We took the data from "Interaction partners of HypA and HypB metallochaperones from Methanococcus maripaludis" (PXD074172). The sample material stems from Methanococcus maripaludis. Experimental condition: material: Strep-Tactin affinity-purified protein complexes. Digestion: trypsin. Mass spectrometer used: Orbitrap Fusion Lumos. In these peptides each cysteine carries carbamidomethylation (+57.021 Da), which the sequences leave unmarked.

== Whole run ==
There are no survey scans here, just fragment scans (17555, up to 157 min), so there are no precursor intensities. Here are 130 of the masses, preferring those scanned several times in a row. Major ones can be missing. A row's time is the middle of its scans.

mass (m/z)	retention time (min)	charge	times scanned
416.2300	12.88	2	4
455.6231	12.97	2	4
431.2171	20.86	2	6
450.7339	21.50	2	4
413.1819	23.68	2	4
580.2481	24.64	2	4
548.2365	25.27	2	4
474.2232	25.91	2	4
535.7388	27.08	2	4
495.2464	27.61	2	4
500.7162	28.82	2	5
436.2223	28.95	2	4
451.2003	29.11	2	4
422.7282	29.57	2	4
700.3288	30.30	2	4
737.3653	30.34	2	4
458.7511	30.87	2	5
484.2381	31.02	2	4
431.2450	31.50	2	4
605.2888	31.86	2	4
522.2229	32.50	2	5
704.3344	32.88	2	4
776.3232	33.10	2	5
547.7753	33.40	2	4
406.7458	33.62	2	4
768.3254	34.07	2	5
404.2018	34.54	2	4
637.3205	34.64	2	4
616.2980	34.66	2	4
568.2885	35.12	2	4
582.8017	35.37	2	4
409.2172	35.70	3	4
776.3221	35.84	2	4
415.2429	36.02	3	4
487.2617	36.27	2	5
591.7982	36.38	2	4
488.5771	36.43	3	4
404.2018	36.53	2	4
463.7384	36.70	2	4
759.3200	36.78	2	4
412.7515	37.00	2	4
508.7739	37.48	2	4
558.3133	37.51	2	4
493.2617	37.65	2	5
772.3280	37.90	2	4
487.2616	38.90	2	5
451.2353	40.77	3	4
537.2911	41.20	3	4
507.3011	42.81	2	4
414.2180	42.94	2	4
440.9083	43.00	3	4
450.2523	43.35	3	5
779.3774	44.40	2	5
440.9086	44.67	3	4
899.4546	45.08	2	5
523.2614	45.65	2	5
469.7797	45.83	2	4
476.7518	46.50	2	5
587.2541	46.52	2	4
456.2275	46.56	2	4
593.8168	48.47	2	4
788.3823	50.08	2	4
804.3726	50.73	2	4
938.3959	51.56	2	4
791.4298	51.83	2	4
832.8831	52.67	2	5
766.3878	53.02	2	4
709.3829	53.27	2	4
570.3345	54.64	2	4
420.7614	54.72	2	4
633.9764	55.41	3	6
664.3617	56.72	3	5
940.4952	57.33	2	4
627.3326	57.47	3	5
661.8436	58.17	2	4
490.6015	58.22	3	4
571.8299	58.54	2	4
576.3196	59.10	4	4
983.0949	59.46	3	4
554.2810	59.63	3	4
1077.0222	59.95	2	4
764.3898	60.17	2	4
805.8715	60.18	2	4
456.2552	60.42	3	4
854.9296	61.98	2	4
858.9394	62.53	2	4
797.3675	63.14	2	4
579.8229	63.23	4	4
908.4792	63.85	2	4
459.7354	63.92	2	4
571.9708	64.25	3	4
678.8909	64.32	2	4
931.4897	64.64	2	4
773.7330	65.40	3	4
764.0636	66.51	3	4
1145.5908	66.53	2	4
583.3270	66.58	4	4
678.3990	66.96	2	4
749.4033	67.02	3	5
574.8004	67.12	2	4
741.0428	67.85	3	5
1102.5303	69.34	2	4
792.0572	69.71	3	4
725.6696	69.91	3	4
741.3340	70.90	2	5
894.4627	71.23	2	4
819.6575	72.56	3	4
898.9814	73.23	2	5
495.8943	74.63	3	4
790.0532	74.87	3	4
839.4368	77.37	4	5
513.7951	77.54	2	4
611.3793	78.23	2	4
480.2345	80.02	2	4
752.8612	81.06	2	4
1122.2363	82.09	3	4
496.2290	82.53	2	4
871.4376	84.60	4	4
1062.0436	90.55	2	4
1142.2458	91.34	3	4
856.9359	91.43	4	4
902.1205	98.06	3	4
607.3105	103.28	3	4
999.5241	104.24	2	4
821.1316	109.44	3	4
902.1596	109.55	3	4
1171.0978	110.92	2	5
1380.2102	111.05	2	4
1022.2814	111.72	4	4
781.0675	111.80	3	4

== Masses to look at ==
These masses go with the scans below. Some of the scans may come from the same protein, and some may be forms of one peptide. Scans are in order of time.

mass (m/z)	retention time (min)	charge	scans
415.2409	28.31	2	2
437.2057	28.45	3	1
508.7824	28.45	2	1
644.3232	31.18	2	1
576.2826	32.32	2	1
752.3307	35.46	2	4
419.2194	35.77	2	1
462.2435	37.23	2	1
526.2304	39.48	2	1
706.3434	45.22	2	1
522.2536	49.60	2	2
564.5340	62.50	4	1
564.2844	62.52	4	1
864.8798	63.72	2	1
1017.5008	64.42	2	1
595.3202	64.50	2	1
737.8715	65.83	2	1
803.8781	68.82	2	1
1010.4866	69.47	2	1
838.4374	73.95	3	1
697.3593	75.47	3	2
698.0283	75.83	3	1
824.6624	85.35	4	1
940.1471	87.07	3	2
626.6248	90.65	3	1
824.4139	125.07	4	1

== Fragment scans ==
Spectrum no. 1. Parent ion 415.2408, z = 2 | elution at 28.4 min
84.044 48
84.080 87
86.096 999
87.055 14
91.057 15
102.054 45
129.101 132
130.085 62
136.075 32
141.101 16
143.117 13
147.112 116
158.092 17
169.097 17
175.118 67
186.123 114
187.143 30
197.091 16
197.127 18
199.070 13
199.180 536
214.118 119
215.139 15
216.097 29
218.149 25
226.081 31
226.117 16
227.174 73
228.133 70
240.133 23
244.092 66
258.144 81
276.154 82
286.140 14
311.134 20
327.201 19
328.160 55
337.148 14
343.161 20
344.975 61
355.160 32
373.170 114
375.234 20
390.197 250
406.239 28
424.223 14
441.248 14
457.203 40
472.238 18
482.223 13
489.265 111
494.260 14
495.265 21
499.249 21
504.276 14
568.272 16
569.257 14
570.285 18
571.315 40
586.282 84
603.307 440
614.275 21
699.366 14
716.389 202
Putative peptide: IINVNEK
Certainty: 99%
Matched peaks: imm. L/I at 86.096 | a2 at 199.180 | y5 at 603.307 | y3 at 390.197 | y6 at 716.389 | y1-H2O at 129.101 | int. NV at 214.118 | y1 at 147.112 | y3-NH3 at 373.170 | int. NV-CO at 186.123 | y4 at 489.265 | imm. K-NH3 at 84.080 | y5-NH3 at 586.282 | y2 at 276.154 | y2-H2O at 258.144 | b2 at 227.174 | int. IN at 228.133 | int. NE at 244.092 | y1-NH3 at 130.085 | int. NVN at 328.160 | imm. E-H2O at 84.044 | imm. E at 102.054 | int. NVNE at 457.203 | int. NE-H2O at 226.081 | int. NE-CO at 216.097 | prec-H2O²⁺ at 406.239 | int. VNE at 343.161 | int. INV at 327.201 | y4-NH3 at 472.238 | y6-NH3 at 699.366 | imm. N at 87.055

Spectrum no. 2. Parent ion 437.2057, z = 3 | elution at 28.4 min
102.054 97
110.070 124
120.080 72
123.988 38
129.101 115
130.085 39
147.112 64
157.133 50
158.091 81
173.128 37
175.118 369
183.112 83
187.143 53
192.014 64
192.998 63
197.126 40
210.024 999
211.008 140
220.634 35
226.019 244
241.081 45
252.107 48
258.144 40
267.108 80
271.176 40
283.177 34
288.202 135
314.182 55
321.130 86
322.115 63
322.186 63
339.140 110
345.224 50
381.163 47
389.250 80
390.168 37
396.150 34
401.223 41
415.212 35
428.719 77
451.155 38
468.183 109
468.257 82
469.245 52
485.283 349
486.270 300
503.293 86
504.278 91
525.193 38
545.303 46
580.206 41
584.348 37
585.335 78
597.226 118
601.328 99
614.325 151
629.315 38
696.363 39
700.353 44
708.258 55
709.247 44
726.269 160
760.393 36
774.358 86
Putative peptide: none found

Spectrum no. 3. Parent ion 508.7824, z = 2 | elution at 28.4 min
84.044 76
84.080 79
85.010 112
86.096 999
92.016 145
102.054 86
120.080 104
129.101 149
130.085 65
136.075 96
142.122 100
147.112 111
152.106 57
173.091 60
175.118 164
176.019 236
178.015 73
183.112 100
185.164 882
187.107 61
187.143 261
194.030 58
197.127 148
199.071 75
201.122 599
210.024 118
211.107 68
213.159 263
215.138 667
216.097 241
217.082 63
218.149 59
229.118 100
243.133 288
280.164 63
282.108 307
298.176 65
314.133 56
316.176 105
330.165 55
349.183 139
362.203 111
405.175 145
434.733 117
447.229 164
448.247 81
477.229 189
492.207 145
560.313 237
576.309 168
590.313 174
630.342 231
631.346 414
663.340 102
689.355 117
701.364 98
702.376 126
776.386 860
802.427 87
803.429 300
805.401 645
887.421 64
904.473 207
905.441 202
Putative peptide: LTTAPESVAK
Certainty: 90%
Matched peaks: imm. L/I at 86.096 | b2 at 215.138 | y2-NH3 at 201.122 | a2 at 187.143 | y6 at 630.342 | y1-H2O at 129.101 | b2-H2O at 197.127 | y1 at 147.112 | y8 at 802.427 | imm. E at 102.054 | imm. K-NH3 at 84.080 | imm. E-H2O at 84.044 | y1-NH3 at 130.085 | b3-H2O at 298.176 | y2 at 218.149 | int. PES at 314.133
Probably mixed in: LVSQIDNTK (2+), giving b2 at 213.159 | y3 at 362.203 | y4 at 477.229 | y5 at 590.313 | y7 at 805.401 | y8 at 904.473

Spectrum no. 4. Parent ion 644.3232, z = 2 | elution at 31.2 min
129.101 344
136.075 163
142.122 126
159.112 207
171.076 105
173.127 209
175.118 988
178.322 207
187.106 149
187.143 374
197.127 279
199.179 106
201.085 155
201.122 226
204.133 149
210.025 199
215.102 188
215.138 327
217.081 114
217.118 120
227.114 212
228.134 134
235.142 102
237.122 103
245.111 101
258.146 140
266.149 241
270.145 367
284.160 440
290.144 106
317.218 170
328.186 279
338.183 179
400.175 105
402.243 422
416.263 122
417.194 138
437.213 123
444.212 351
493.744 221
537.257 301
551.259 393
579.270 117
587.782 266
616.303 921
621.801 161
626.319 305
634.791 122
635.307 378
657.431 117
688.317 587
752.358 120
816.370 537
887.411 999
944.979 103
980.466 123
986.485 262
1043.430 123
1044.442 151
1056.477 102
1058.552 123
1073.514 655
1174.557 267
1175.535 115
Putative peptide: ITSVAQHNFDR
Certainty: 99%
Matched peaks: y7 at 887.411 | y1 at 175.118 | y9 at 1073.514 | y5 at 688.317 | y6 at 816.370 | b3-H2O at 284.160 | y4 at 551.259 | a2 at 187.143 | y7²⁺ at 444.212 | b2 at 215.138 | y9²⁺ at 537.257 | b2-H2O at 197.127 | y10 at 1174.557 | y10²⁺ at 587.782 | y8 at 986.485 | y8²⁺ at 493.744 | int. SV-CO at 159.112 | int. SV at 187.106 | int. SVA at 258.146 | y3 at 437.213 | y10-NH3²⁺ at 579.270 | y2 at 290.144 | y6-NH3²⁺ at 400.175 | y9-NH3 at 1056.477

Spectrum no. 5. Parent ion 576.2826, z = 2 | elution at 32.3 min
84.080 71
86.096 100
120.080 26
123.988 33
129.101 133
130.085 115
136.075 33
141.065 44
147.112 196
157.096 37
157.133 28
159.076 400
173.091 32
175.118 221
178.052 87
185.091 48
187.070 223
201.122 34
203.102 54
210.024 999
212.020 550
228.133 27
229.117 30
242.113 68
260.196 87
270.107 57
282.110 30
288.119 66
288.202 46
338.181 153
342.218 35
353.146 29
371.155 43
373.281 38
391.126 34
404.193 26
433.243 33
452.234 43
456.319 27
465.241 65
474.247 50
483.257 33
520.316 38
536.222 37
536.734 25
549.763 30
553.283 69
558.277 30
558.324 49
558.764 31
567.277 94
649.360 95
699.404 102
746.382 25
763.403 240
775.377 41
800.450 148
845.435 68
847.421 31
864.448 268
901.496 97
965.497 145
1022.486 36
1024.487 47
Putative peptide: DATTNEM(+15.99)LIK
Certainty: 99%
Matched peaks: a2 at 159.076 | y7 at 864.448 | y6 at 763.403 | b2 at 187.070 | y1 at 147.112 | y7-CH4SO at 800.450 | y8 at 965.497 | y1-H2O at 129.101 | y1-NH3 at 130.085 | y6-CH4SO at 699.404 | imm. L/I at 86.096 | y8-CH4SO at 901.496 | y5 at 649.360 | prec-H2O²⁺ at 567.277 | y2 at 260.196 | imm. K-NH3 at 84.080 | b3 at 288.119 | b3-H2O at 270.107 | y8-H2O²⁺ at 474.247 | b4-H2O at 371.155 | y3 at 373.281 | y4 at 520.316 | int. NEM(+15.99) at 391.126 | y8²⁺ at 483.257 | y7-NH3 at 847.421 | y4-CH4SO at 456.319 | y6-NH3 at 746.382

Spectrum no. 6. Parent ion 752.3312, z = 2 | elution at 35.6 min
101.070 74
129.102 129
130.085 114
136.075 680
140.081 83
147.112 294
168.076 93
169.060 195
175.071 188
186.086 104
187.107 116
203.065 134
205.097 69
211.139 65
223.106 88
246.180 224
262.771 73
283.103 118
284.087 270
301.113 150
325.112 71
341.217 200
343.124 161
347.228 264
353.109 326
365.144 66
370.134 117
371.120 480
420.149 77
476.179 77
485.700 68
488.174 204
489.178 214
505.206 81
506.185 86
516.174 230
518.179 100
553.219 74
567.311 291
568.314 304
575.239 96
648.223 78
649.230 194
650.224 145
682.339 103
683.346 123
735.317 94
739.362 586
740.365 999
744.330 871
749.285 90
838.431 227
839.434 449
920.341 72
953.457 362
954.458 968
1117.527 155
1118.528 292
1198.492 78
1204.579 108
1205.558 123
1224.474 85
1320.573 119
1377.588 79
Putative peptide: unidentified

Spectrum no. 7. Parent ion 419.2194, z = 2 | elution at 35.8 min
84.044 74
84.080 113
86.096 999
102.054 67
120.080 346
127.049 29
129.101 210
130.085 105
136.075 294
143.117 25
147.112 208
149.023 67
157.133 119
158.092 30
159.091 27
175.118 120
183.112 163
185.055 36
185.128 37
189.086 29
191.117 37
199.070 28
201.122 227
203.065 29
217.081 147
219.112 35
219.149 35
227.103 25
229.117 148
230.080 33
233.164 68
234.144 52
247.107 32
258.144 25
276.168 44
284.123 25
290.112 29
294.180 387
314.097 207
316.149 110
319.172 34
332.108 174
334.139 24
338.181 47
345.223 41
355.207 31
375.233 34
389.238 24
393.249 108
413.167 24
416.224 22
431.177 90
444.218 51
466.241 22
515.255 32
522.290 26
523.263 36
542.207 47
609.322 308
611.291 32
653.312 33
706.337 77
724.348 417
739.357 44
Putative peptide: LDSEVFK
Certainty: 99%
Matched peaks: imm. L/I at 86.096 | y6 at 724.348 | y2 at 294.180 | imm. F at 120.080 | y5 at 609.322 | a2 at 201.122 | y1-H2O at 129.101 | y1 at 147.112 | int. DSE-H2O at 314.097 | int. DSE at 332.108 | b2 at 229.117 | int. SE at 217.081 | imm. K-NH3 at 84.080 | b3 at 316.149 | y3 at 393.249 | y1-NH3 at 130.085 | int. DSEV at 431.177 | y6-H2O at 706.337 | imm. E-H2O at 84.044 | imm. E at 102.054 | y2-H2O at 276.168 | int. DS-H2O at 185.055 | int. DS at 203.065 | int. SE-CO at 189.086 | int. SE-H2O at 199.070 | y4 at 522.290

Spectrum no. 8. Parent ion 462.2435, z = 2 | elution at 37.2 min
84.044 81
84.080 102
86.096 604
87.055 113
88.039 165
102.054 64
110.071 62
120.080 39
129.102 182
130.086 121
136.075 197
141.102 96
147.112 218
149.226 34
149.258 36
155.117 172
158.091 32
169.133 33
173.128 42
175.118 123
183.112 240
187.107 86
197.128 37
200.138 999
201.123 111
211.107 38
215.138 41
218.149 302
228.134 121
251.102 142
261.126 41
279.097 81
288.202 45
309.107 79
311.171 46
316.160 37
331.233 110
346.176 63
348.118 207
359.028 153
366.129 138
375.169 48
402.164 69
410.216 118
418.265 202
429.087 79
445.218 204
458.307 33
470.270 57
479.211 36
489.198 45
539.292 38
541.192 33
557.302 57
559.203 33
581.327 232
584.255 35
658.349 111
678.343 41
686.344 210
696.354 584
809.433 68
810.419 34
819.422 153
Putative peptide: NLDYSLAK
Certainty: 99%
Matched peaks: a2 at 200.138 | imm. L/I at 86.096 | y6 at 696.354 | y2 at 218.149 | y5 at 581.327 | y1 at 147.112 | int. DYS-H2O at 348.118 | y4 at 418.265 | imm. Y at 136.075 | y1-H2O at 129.102 | imm. D at 88.039 | int. YS at 251.102 | int. DYS at 366.129 | y1-NH3 at 130.086 | b2 at 228.134 | a1 at 87.055 | y2-NH3 at 201.123 | y3 at 331.233 | imm. K-NH3 at 84.080 | int. DY at 279.097 | y7 at 809.433 | b4-NH3 at 489.198 | y6-H2O at 678.343 | b2-NH3 at 211.107 | int. LDYS at 479.211

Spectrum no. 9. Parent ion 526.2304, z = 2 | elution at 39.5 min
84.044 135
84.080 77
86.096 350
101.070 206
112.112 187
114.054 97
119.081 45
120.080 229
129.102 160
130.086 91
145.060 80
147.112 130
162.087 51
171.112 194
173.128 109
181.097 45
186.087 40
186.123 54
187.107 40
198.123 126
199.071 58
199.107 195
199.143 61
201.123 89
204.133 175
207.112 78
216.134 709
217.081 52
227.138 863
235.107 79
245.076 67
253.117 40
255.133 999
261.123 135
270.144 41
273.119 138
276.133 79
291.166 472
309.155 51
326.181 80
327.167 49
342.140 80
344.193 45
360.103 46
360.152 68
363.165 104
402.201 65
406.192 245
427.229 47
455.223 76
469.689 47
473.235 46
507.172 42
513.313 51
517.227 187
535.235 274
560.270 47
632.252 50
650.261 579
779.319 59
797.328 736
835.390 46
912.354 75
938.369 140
Putative peptide: unassigned

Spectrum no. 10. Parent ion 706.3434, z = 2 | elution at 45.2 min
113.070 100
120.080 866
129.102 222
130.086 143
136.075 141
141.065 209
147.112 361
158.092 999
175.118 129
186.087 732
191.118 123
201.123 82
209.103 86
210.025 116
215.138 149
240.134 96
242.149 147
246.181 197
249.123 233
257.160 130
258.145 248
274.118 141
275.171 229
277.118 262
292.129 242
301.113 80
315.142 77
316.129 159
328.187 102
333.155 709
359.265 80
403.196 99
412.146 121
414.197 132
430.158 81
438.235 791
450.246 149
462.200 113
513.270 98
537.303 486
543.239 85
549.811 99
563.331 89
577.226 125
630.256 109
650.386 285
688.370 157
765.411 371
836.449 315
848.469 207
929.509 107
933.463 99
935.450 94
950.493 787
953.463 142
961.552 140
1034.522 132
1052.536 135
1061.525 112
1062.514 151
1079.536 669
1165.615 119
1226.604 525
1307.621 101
Putative peptide: NAFENADIVYQK
Certainty: 99%
Matched peaks: a2 at 158.092 | imm. F at 120.080 | y3 at 438.235 | y8 at 950.493 | b2 at 186.087 | b3 at 333.155 | y9 at 1079.536 | y10 at 1226.604 | y4 at 537.303 | y6 at 765.411 | y1 at 147.112 | y7 at 836.449 | y5 at 650.386 | int. FE at 277.118 | y2-NH3 at 258.145 | int. YQ at 292.129 | int. FE-CO at 249.123 | y2 at 275.171 | y1-H2O at 129.102 | b3-NH3 at 316.129 | y9-NH3 at 1062.514 | y1-NH3 at 130.086 | imm. Y at 136.075 | int. NADI at 414.197 | y2-H2O at 257.160 | b4 at 462.200 | y9-H2O at 1061.525 | b6-NH3 at 630.256 | int. DIV at 328.187 | y8-NH3 at 933.463 | int. ENAD at 430.158 | int. NAD at 301.113 | b3-H2O at 315.142

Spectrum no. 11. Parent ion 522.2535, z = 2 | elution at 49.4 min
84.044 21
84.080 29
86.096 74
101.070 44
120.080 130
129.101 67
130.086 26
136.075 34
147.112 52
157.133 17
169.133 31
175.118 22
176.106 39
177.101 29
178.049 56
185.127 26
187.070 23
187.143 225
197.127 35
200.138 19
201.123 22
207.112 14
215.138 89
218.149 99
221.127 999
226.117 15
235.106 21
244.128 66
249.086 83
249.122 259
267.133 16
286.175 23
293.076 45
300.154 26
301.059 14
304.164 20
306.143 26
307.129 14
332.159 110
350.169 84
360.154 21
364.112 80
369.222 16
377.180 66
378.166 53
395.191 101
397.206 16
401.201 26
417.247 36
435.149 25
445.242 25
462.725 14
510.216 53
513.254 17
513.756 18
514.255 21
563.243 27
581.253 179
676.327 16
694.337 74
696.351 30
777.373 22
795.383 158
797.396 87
Putative peptide: unassigned

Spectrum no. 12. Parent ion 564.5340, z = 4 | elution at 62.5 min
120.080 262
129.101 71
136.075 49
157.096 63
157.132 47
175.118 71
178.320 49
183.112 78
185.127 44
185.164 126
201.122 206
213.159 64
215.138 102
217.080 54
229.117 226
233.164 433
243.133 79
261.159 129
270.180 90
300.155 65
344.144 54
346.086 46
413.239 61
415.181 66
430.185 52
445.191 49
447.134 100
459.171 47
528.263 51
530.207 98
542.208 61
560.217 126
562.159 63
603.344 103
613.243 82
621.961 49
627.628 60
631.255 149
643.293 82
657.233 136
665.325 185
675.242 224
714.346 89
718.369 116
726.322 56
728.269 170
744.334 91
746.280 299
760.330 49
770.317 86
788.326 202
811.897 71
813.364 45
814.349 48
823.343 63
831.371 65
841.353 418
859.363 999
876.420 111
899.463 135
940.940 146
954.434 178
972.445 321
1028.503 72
Putative peptide: LFLEEFEKEENKDTEVVR as its M+1 isotope
Certainty: 45%
Alternative assignments: LFIEEFEKEENKDTEVVR as its M+1 isotope (45%)
Matched peaks, assuming the first: a2 at 233.164 | imm. F at 120.080 | y16³⁺ at 665.325 | y15²⁺ at 940.940 | b2 at 261.159 | y6 at 718.369 | y14²⁺ at 876.420 | y5 at 603.344 | y17³⁺ at 714.346 | y13²⁺ at 811.897 | y1 at 175.118 | y15³⁺ at 627.628 | int. DTEV at 445.191

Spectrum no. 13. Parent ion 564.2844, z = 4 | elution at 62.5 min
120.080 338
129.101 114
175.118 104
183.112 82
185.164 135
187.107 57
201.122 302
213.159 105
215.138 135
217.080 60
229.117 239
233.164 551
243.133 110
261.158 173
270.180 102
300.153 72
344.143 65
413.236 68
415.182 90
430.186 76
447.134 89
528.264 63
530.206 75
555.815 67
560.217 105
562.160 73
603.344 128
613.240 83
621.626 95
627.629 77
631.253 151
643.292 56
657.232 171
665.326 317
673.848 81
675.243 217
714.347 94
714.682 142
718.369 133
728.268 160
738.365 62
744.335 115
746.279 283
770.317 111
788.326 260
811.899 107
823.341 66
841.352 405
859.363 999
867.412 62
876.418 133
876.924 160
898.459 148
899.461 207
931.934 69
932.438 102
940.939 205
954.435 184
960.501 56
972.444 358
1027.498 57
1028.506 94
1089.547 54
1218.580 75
Putative peptide: LFLEEFEKEENKDTEVVR
Certainty: 50%
Alternative assignments: LFIEEFEKEENKDTEVVR (50%)
Matched peaks, assuming the first: a2 at 233.164 | imm. F at 120.080 | y16³⁺ at 665.326 | y15²⁺ at 940.939 | b2 at 261.158 | b14²⁺ at 876.924 | y17³⁺+i at 714.682 | y6 at 718.369 | y14²⁺ at 876.418 | y5 at 603.344 | y13²⁺ at 811.899 | y1 at 175.118 | b15-H2O²⁺ at 932.438 | y17³⁺ at 714.347 | y11²⁺ at 673.848 | y15³⁺ at 627.629 | y10 at 1218.580 | y15-H2O²⁺ at 931.934 | y12²⁺ at 738.365 | y14-H2O²⁺ at 867.412 | y8 at 960.501 | y9 at 1089.547

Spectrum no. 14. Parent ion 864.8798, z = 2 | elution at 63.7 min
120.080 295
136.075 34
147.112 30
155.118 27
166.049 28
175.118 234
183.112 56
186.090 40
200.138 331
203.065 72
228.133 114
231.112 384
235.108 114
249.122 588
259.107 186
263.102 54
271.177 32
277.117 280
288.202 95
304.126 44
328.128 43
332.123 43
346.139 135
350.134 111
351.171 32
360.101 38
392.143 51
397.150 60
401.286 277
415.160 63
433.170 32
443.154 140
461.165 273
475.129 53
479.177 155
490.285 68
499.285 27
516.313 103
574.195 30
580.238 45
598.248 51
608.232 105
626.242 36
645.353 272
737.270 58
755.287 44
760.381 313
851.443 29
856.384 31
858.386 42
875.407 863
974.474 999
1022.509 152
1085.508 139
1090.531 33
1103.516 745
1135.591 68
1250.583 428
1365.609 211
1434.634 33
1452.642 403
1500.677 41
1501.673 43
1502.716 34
Putative peptide: EFSDFEVDDEDILR
Certainty: 99%
Matched peaks: y8 at 974.474 | y7 at 875.407 | y9 at 1103.516 | a2 at 249.122 | y10 at 1250.583 | y12 at 1452.642 | y6 at 760.381 | imm. F at 120.080 | b2 at 277.117 | y3 at 401.286 | b4-H2O at 461.165 | y5 at 645.353 | y1 at 175.118 | y11 at 1365.609 | b2-H2O at 259.107 | b4 at 479.177 | y9-H2O at 1085.508 | b3-H2O at 346.139 | int. FS at 235.108 | int. FSD at 350.134 | b5-H2O at 608.232 | y4 at 516.313 | y2 at 288.202 | int. SD at 203.065 | b6-H2O at 737.270 | int. DF at 263.102 | int. DDED at 475.129 | a5 at 598.248 | int. DFE at 392.143 | b6 at 755.287 | int. FSD-H2O at 332.123 | y7-NH3 at 858.386 | int. DDE at 360.101 | b5 at 626.242 | y12-H2O at 1434.634 | y2-NH3 at 271.177 | y4-NH3 at 499.285

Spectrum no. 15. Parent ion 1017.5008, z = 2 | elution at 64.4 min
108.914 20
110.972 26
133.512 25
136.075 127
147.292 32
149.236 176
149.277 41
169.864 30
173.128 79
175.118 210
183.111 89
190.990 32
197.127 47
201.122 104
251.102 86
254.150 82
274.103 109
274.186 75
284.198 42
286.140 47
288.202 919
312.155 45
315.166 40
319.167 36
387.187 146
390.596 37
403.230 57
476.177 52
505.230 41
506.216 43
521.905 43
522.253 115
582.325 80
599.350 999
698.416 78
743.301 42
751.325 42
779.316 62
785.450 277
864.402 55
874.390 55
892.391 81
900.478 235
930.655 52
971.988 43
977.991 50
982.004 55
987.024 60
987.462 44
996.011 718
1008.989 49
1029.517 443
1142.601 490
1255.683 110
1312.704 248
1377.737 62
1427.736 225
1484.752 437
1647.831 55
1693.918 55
Putative peptide: LSADYGN(+0.98)GLIEDSVPVDLR
Certainty: 99%
Matched peaks: y5 at 599.350 | y2 at 288.202 | y10 at 1142.601 | y9 at 1029.517 | y14 at 1484.752 | y7 at 785.450 | y12 at 1312.704 | y8 at 900.478 | y13 at 1427.736 | y1 at 175.118 | b4 at 387.187 | imm. Y at 136.075 | y11 at 1255.683 | int. SAD at 274.103 | b2 at 201.122 | b2-H2O at 183.111 | b3-H2O at 254.150 | y5-NH3 at 582.325 | a2 at 173.128 | y6 at 698.416 | b8 at 779.316 | y3 at 403.230 | y15 at 1647.831 | b9-H2O at 874.390 | prec-NH3²⁺ at 1008.989 | int. N(+0.98)GL at 286.140 | int. VP at 197.127 | int. PVD at 312.155 | int. GLI at 284.198 | a8 at 751.325

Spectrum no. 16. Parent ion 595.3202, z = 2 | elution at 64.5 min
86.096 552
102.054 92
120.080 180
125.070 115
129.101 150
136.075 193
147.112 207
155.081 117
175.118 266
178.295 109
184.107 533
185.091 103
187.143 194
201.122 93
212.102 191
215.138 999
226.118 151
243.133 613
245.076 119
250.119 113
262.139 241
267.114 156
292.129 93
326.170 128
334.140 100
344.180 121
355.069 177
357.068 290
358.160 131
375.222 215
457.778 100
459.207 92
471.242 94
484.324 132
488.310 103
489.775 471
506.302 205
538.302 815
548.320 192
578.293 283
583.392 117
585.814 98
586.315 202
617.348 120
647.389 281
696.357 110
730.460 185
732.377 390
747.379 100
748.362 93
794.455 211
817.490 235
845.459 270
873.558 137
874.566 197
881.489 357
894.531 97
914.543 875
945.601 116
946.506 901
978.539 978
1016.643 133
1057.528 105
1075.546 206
Putative peptide: NPPSFVM(+15.99)LLR
Certainty: 99%
Matched peaks: y8 at 978.539 | y8-CH4SO at 914.543 | y9²⁺ at 538.302 | imm. L/I at 86.096 | a2 at 184.107 | y8²⁺ at 489.775 | y7 at 881.489 | y5 at 647.389 | y1 at 175.118 | y7-CH4SO at 817.490 | y6 at 794.455 | y9-CH4SO²⁺ at 506.302 | prec-H2O²⁺ at 586.315 | y4 at 548.320 | b2 at 212.102 | y6-CH4SO at 730.460 | imm. F at 120.080 | y4-CH4SO at 484.324 | y5-CH4SO at 583.392 | y8-CH4SO²⁺ at 457.778 | b3-NH3 at 292.129

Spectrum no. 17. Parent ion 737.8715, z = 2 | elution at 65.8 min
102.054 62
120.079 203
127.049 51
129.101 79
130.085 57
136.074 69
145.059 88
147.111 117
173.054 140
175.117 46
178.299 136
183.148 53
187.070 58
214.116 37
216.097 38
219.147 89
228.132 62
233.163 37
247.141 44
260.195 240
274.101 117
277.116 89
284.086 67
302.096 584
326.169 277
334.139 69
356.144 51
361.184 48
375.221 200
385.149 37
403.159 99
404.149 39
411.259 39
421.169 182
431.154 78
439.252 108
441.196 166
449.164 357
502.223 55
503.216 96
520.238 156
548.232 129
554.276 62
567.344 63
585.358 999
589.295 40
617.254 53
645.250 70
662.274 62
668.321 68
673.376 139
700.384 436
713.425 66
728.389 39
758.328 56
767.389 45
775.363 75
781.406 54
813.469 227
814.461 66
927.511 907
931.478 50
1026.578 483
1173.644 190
Putative peptide: N(+0.98)GEFVNIDPIDLK
Certainty: 99%
Matched peaks: y5 at 585.358 | y8 at 927.511 | b3 at 302.096 | y9 at 1026.578 | y6 at 700.384 | b4 at 449.164 | int. IDP at 326.169 | y2 at 260.195 | y7 at 813.469 | imm. F at 120.079 | y3 at 375.221 | y10 at 1173.644 | a4 at 421.169 | int. DPID at 441.196 | a5 at 520.238 | b2 at 173.054 | b5 at 548.232 | y1 at 147.111 | a3 at 274.101 | int. IDPI at 439.252 | int. FV-CO at 219.147 | int. EF at 277.116 | a2 at 145.059 | y1-H2O at 129.101 | b4-H2O at 431.154 | b7 at 775.363 | b6-NH3 at 645.250 | int. GEF at 334.139 | b3-H2O at 284.086 | y5-H2O at 567.344 | imm. E at 102.054 | int. NI at 228.132 | b6 at 662.274 | int. GE at 187.070 | y1-NH3 at 130.085 | b7-NH3 at 758.328 | int. FVN at 361.184 | int. FV at 247.141 | int. VN at 214.116

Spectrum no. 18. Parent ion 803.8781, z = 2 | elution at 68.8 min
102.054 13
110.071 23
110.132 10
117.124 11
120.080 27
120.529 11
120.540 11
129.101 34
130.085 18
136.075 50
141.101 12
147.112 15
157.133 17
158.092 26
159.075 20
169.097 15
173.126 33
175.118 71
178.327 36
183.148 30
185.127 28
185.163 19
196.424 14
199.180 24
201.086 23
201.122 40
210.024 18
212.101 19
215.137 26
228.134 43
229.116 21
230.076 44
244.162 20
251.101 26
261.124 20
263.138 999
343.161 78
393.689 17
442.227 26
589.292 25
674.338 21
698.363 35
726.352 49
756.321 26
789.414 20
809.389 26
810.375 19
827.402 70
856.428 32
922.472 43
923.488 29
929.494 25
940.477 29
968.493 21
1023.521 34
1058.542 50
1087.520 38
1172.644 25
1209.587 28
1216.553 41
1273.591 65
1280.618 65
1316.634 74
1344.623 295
Putative peptide: NDIVFHTLM(+15.99)EGAPF
Certainty: 99%
Matched peaks: y2 at 263.138 | b12 at 1344.623 | b3 at 343.161 | b7 at 827.402 | b11 at 1273.591 | b12-CH4SO at 1280.618 | b6 at 726.352 | b2 at 230.076 | b8-H2O at 922.472 | b10 at 1216.553 | int. DI-CO at 201.122 | b9 at 1087.520 | a6 at 698.363 | b9-CH4SO at 1023.521 | b8 at 940.477 | b11-CH4SO at 1209.587 | imm. F at 120.080 | b7-H2O at 809.389 | b4 at 442.227 | int. TL at 215.137 | b5 at 589.292 | imm. H at 110.071 | int. DI at 229.116 | int. LM(+15.99) at 261.124 | b7-NH3 at 810.375 | int. AP at 169.097 | imm. E at 102.054 | int. AP-CO at 141.101

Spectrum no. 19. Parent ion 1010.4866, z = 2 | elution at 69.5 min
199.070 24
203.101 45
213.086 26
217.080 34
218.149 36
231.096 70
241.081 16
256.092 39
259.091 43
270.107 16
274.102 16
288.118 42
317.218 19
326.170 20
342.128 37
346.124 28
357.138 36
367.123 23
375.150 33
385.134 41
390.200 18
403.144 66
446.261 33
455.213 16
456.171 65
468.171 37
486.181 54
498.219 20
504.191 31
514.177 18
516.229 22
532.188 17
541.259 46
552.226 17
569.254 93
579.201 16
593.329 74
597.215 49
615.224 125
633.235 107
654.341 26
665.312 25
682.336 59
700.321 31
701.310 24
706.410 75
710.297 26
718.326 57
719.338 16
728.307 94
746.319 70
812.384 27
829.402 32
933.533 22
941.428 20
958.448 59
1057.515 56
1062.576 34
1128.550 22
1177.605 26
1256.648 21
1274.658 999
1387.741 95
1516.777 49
Putative peptide: TEGSEEIPDENILFEVAK
Certainty: 99%
Matched peaks: y11 at 1274.658 | b6-H2O at 615.224 | b6 at 633.235 | y12 at 1387.741 | b7-H2O at 728.307 | int. PDENI at 569.254 | y6 at 706.410 | y5 at 593.329 | b2 at 231.096 | b7 at 746.319 | int. EGSE at 403.144 | int. PDEN at 456.171 | int. PDENIL at 682.336 | a7 at 718.326 | b5-H2O at 486.181 | y13 at 1516.777 | a2 at 203.101 | int. EE at 259.091 | b3 at 288.118 | int. EGS-H2O at 256.092 | int. PDE at 342.128 | y2 at 218.149 | b4-H2O at 357.138 | y9 at 1062.576 | int. SE at 217.080 | b4 at 375.150 | y4 at 446.261 | b5 at 504.191 | int. SEE at 346.124 | b2-H2O at 213.086 | y10 at 1177.605 | int. SE-H2O at 199.070 | y8 at 933.533 | y11-H2O at 1256.648 | int. IPD at 326.170 | y3 at 317.218 | int. LFE at 390.200 | b3-H2O at 270.107 | int. EIPD at 455.213 | int. EGS at 274.102 | int. EE-H2O at 241.081

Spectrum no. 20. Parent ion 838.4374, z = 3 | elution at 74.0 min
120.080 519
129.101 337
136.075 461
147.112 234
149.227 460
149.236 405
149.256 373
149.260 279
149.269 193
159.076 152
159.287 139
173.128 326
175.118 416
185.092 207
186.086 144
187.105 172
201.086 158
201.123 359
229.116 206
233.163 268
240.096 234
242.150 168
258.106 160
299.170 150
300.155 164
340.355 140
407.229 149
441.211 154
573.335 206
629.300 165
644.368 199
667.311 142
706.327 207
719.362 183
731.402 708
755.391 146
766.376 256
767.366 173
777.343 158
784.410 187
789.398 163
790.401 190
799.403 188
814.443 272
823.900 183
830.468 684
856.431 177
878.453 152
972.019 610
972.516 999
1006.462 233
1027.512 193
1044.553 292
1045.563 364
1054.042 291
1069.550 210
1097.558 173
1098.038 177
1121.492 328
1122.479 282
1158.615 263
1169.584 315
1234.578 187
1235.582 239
Putative peptide: no reliable match

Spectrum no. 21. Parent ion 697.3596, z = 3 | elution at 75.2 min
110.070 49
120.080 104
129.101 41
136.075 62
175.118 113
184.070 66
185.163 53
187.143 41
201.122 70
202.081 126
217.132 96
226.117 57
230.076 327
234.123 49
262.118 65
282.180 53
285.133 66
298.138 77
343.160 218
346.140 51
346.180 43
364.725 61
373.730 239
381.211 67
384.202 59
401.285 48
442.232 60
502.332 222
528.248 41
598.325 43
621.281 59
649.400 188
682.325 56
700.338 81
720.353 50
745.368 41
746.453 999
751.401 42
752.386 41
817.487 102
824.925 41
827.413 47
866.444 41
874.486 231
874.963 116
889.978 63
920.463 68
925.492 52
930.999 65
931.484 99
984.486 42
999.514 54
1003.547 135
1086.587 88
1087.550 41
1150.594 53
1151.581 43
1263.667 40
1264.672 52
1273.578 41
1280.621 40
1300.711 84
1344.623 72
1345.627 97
Compared with scan 18, this peptide measures about 483.32 Da heavier. Shared peaks include scan 18's b2, b3, b4, b7, b11 and b12. Shifted by that mass: that scan's y2 to 746.453 (y6 here).
Putative peptide: NDIVFHTLM(+15.99)EGAPFTIIR
Certainty: 99%
Matched peaks: y6 at 746.453 | b2 at 230.076 | y6²⁺ at 373.730 | y4 at 502.332 | b3 at 343.160 | y5 at 649.400 | y9 at 1003.547 | a2 at 202.081 | y1 at 175.118 | imm. F at 120.080 | y7 at 817.487 | b12+i at 1345.627 | y10-CH4SO at 1086.587 | y12-CH4SO at 1300.711 | b12 at 1344.623 | int. FH at 285.133 | y16²⁺ at 930.999 | y6-H2O²⁺ at 364.725 | b4 at 442.232 | int. VFH at 384.202 | int. GAP at 226.117 | y10 at 1150.594 | y11+i at 1264.672 | imm. H at 110.070 | y3 at 401.285 | b7 at 827.413 | y13²⁺ at 751.401 | b11 at 1273.578 | y14²⁺ at 824.925 | b12-CH4SO at 1280.621 | y11 at 1263.667

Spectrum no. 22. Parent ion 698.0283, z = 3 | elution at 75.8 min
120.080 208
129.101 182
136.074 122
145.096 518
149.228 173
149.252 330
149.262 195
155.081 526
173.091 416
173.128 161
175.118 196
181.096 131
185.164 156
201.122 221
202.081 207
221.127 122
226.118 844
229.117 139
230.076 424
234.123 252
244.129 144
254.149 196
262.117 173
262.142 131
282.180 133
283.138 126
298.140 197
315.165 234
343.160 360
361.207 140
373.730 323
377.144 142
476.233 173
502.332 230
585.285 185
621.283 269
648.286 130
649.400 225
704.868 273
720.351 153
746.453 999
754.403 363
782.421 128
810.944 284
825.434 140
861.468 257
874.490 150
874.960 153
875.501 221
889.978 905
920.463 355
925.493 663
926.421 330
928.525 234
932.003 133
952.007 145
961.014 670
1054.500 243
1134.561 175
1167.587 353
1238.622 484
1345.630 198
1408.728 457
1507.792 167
Putative peptide: NDIVFHTLM(+15.99)EGAPFTIIR as its M+2 isotope
Certainty: 85%
Alternative assignments: anything else (15%)
Matched peaks: y6 at 746.453 | b2 at 230.076 | b3 at 343.160 | y6²⁺ at 373.730 | a3 at 315.165 | y4 at 502.332 | y5 at 649.400 | imm. F at 120.080 | a2 at 202.081 | y1 at 175.118

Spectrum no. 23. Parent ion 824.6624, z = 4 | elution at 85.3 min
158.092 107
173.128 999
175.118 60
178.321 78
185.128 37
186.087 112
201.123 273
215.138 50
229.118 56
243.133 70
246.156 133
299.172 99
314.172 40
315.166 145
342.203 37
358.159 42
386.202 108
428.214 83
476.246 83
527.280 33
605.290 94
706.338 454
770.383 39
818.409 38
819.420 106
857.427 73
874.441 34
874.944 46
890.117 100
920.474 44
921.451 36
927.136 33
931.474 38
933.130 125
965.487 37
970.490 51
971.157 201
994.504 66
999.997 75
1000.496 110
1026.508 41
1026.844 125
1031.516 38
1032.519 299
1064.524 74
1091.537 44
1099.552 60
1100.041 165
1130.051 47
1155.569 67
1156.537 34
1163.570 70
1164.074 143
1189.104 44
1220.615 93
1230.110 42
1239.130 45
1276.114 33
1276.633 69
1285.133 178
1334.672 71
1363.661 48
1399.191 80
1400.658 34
Putative peptide: TVNALEVELQAQ(+0.98)HNLRDSLENTLTETEAR
Certainty: 80%
Alternative assignments: TVNALEVELQAQHN(+0.98)LRDSLENTLTETEAR (10%)
Matched peaks, assuming the first: a2 at 173.128 | y6 at 706.338 | y27³⁺ at 1032.519 | b2 at 201.123 | y22²⁺ at 1285.133 | y19²⁺ at 1100.041 | b3 at 315.166 | y20²⁺ at 1164.074 | y2 at 246.156 | y24³⁺ at 933.130 | int. NA at 186.087 | y17²⁺+i at 1000.496 | b4 at 386.202 | y1-NH3 at 158.092 | y7 at 819.420 | y23³⁺ at 890.117 | int. NAL at 299.172 | y5 at 605.290 | y21²⁺ at 1220.615 | y4 at 476.246 | int. NALE at 428.214 | y24²⁺ at 1399.191 | y17²⁺ at 999.997 | y18²⁺ at 1064.524 | y23²⁺ at 1334.672 | y10 at 1163.570 | int. LE at 243.133 | y11 at 1276.633 | y20-NH3²⁺ at 1155.569 | y26³⁺ at 994.504 | y1 at 175.118 | int. EV at 229.118 | int. TL at 215.138 | y12 at 1363.661 | y15²⁺+i at 874.944 | b22²⁺ at 1239.130 | y19-NH3²⁺ at 1091.537 | y8 at 920.474 | b22-H2O²⁺ at 1230.110 | int. ALE at 314.172 | y16²⁺ at 931.474 | int. AL at 185.128 | int. LEV at 342.203 | y15²⁺ at 874.441 | y22-H2O²⁺ at 1276.114

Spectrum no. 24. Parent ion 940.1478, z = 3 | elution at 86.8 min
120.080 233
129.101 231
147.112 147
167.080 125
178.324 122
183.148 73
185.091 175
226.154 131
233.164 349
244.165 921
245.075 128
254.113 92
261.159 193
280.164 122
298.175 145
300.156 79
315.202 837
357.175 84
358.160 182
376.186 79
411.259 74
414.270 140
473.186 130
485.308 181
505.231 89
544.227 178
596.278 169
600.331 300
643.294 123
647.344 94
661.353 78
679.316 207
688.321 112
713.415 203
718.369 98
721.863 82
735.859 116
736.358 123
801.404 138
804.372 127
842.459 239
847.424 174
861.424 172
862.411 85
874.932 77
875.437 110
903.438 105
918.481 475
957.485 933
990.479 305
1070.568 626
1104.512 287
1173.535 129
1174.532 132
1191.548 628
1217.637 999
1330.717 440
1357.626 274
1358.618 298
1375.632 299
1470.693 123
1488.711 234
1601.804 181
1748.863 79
Putative peptide: unknown

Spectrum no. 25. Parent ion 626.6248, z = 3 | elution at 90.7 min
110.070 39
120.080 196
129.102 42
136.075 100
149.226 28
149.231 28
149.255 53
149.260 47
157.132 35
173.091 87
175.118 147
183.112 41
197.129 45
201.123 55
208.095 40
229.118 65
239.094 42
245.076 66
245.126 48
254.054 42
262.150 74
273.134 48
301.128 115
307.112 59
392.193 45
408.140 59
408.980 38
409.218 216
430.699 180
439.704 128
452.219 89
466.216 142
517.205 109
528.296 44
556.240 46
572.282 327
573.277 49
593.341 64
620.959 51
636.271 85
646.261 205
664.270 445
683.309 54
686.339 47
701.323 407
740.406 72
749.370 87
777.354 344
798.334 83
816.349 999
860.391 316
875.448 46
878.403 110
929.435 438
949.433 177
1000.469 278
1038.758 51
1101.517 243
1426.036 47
Putative peptide: HYESFLTALDEYFSR
Certainty: 99%
Matched peaks: y6 at 816.349 | b5 at 664.270 | y7 at 929.435 | y5 at 701.323 | b6 at 777.354 | y4 at 572.282 | b7-H2O at 860.391 | y8 at 1000.469 | y9 at 1101.517 | y3 at 409.218 | b5-H2O at 646.261 | imm. F at 120.080 | b7-H2O²⁺ at 430.699 | b8 at 949.433 | y1 at 175.118 | b8-H2O²⁺ at 466.216 | b7²⁺ at 439.704 | b2 at 301.128 | b7 at 878.403 | b4 at 517.205 | imm. Y at 136.075 | int. TA at 173.091 | a5 at 636.271 | y6-H2O at 798.334 | y2 at 262.150 | int. DE at 245.076 | int. LD at 229.118 | int. DEY at 408.140 | int. LD-CO at 201.123 | y5-H2O at 683.309 | a2 at 273.134 | y2-NH3 at 245.126 | y3-NH3 at 392.193 | imm. H at 110.070

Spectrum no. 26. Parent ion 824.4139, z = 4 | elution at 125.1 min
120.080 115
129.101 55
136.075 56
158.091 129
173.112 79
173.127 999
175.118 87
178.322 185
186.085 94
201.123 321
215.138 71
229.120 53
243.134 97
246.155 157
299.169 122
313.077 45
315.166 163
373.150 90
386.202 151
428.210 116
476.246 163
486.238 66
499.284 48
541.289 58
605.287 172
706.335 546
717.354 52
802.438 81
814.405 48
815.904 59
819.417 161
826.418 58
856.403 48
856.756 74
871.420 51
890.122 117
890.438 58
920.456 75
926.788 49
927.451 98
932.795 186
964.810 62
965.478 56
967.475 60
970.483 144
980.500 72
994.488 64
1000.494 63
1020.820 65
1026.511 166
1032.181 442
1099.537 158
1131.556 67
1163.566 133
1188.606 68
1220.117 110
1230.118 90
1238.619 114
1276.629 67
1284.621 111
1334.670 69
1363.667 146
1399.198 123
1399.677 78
Putative peptide: TVNALEVELQAQHNLRDSLENTLTETEAR
Certainty: 99%
Matched peaks: a2 at 173.127 | y6 at 706.335 | y27³⁺ at 1032.181 | b2 at 201.123 | y24³⁺ at 932.795 | y5 at 605.287 | b3 at 315.166 | y4 at 476.246 | y7 at 819.417 | y19²⁺ at 1099.537 | y2 at 246.155 | b4 at 386.202 | y12 at 1363.667 | y25³⁺ at 970.483 | y1-NH3 at 158.091 | int. NAL at 299.169 | int. NALE at 428.210 | b22²⁺ at 1238.619 | y22²⁺ at 1284.621 | y21²⁺ at 1220.117 | int. LE at 243.134 | int. NA at 186.085 | b22-NH3²⁺ at 1230.118 | y1 at 175.118 | y8 at 920.456 | y22³⁺ at 856.756 | int. TL at 215.138 | y11 at 1276.629 | b5 at 499.284

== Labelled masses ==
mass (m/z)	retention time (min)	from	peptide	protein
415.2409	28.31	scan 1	IINVNEK	rqcH
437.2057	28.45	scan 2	unassigned	-
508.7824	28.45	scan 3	LTTAPESVAK	rqcH
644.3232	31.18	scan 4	ITSVAQHNFDR	rqcH
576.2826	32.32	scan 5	DATTNEM(+15.99)LIK	rqcH
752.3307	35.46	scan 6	unassigned	-
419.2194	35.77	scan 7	LDSEVFK	rqcH
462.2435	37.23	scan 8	NLDYSLAK	rqcH
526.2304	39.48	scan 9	unassigned	-
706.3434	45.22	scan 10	NAFENADIVYQK	rqcH
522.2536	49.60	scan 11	unassigned	-
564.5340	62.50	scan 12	LFLEEFEKEENKDTEVVR as its M+1 isotope (I or L uncertain)	rqcH
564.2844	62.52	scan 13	LFLEEFEKEENKDTEVVR (I or L uncertain)	rqcH
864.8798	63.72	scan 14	EFSDFEVDDEDILR	rqcH
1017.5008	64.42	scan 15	LSADYGN(+0.98)GLIEDSVPVDLR	rqcH
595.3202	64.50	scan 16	NPPSFVM(+15.99)LLR	rqcH
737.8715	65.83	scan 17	N(+0.98)GEFVNIDPIDLK	rqcH
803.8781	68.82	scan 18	NDIVFHTLM(+15.99)EGAPF	rqcH
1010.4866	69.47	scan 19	TEGSEEIPDENILFEVAK	rqcH
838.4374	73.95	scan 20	unassigned	-
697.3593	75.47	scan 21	NDIVFHTLM(+15.99)EGAPFTIIR	rqcH
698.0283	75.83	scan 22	NDIVFHTLM(+15.99)EGAPFTIIR as its M+2 isotope	rqcH
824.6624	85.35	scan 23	TVNALEVELQAQ(+0.98)HNLRDSLENTLTETEAR (site uncertain)	-
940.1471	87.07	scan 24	unassigned	-
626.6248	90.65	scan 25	HYESFLTALDEYFSR	rqcH
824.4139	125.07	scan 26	TVNALEVELQAQHNLRDSLENTLTETEAR	-

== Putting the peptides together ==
- Scans 1, 3, 4, 5, 7, 8, 10, 12, 13, 14, 15, 16, 17, 18, 19, 21, 22 and 25: 16 peptides of Archaeal Rqc2 homolog aRqcH (rqcH, Q6LYG3). These scans cover residues 75-84, 92-102, 168-175, 177-194, 254-266, 278-292, 383-389, 397-415, 417-428, 459-465, 500-509, 515-550, 620-629 and 655-668 of its 680 residues.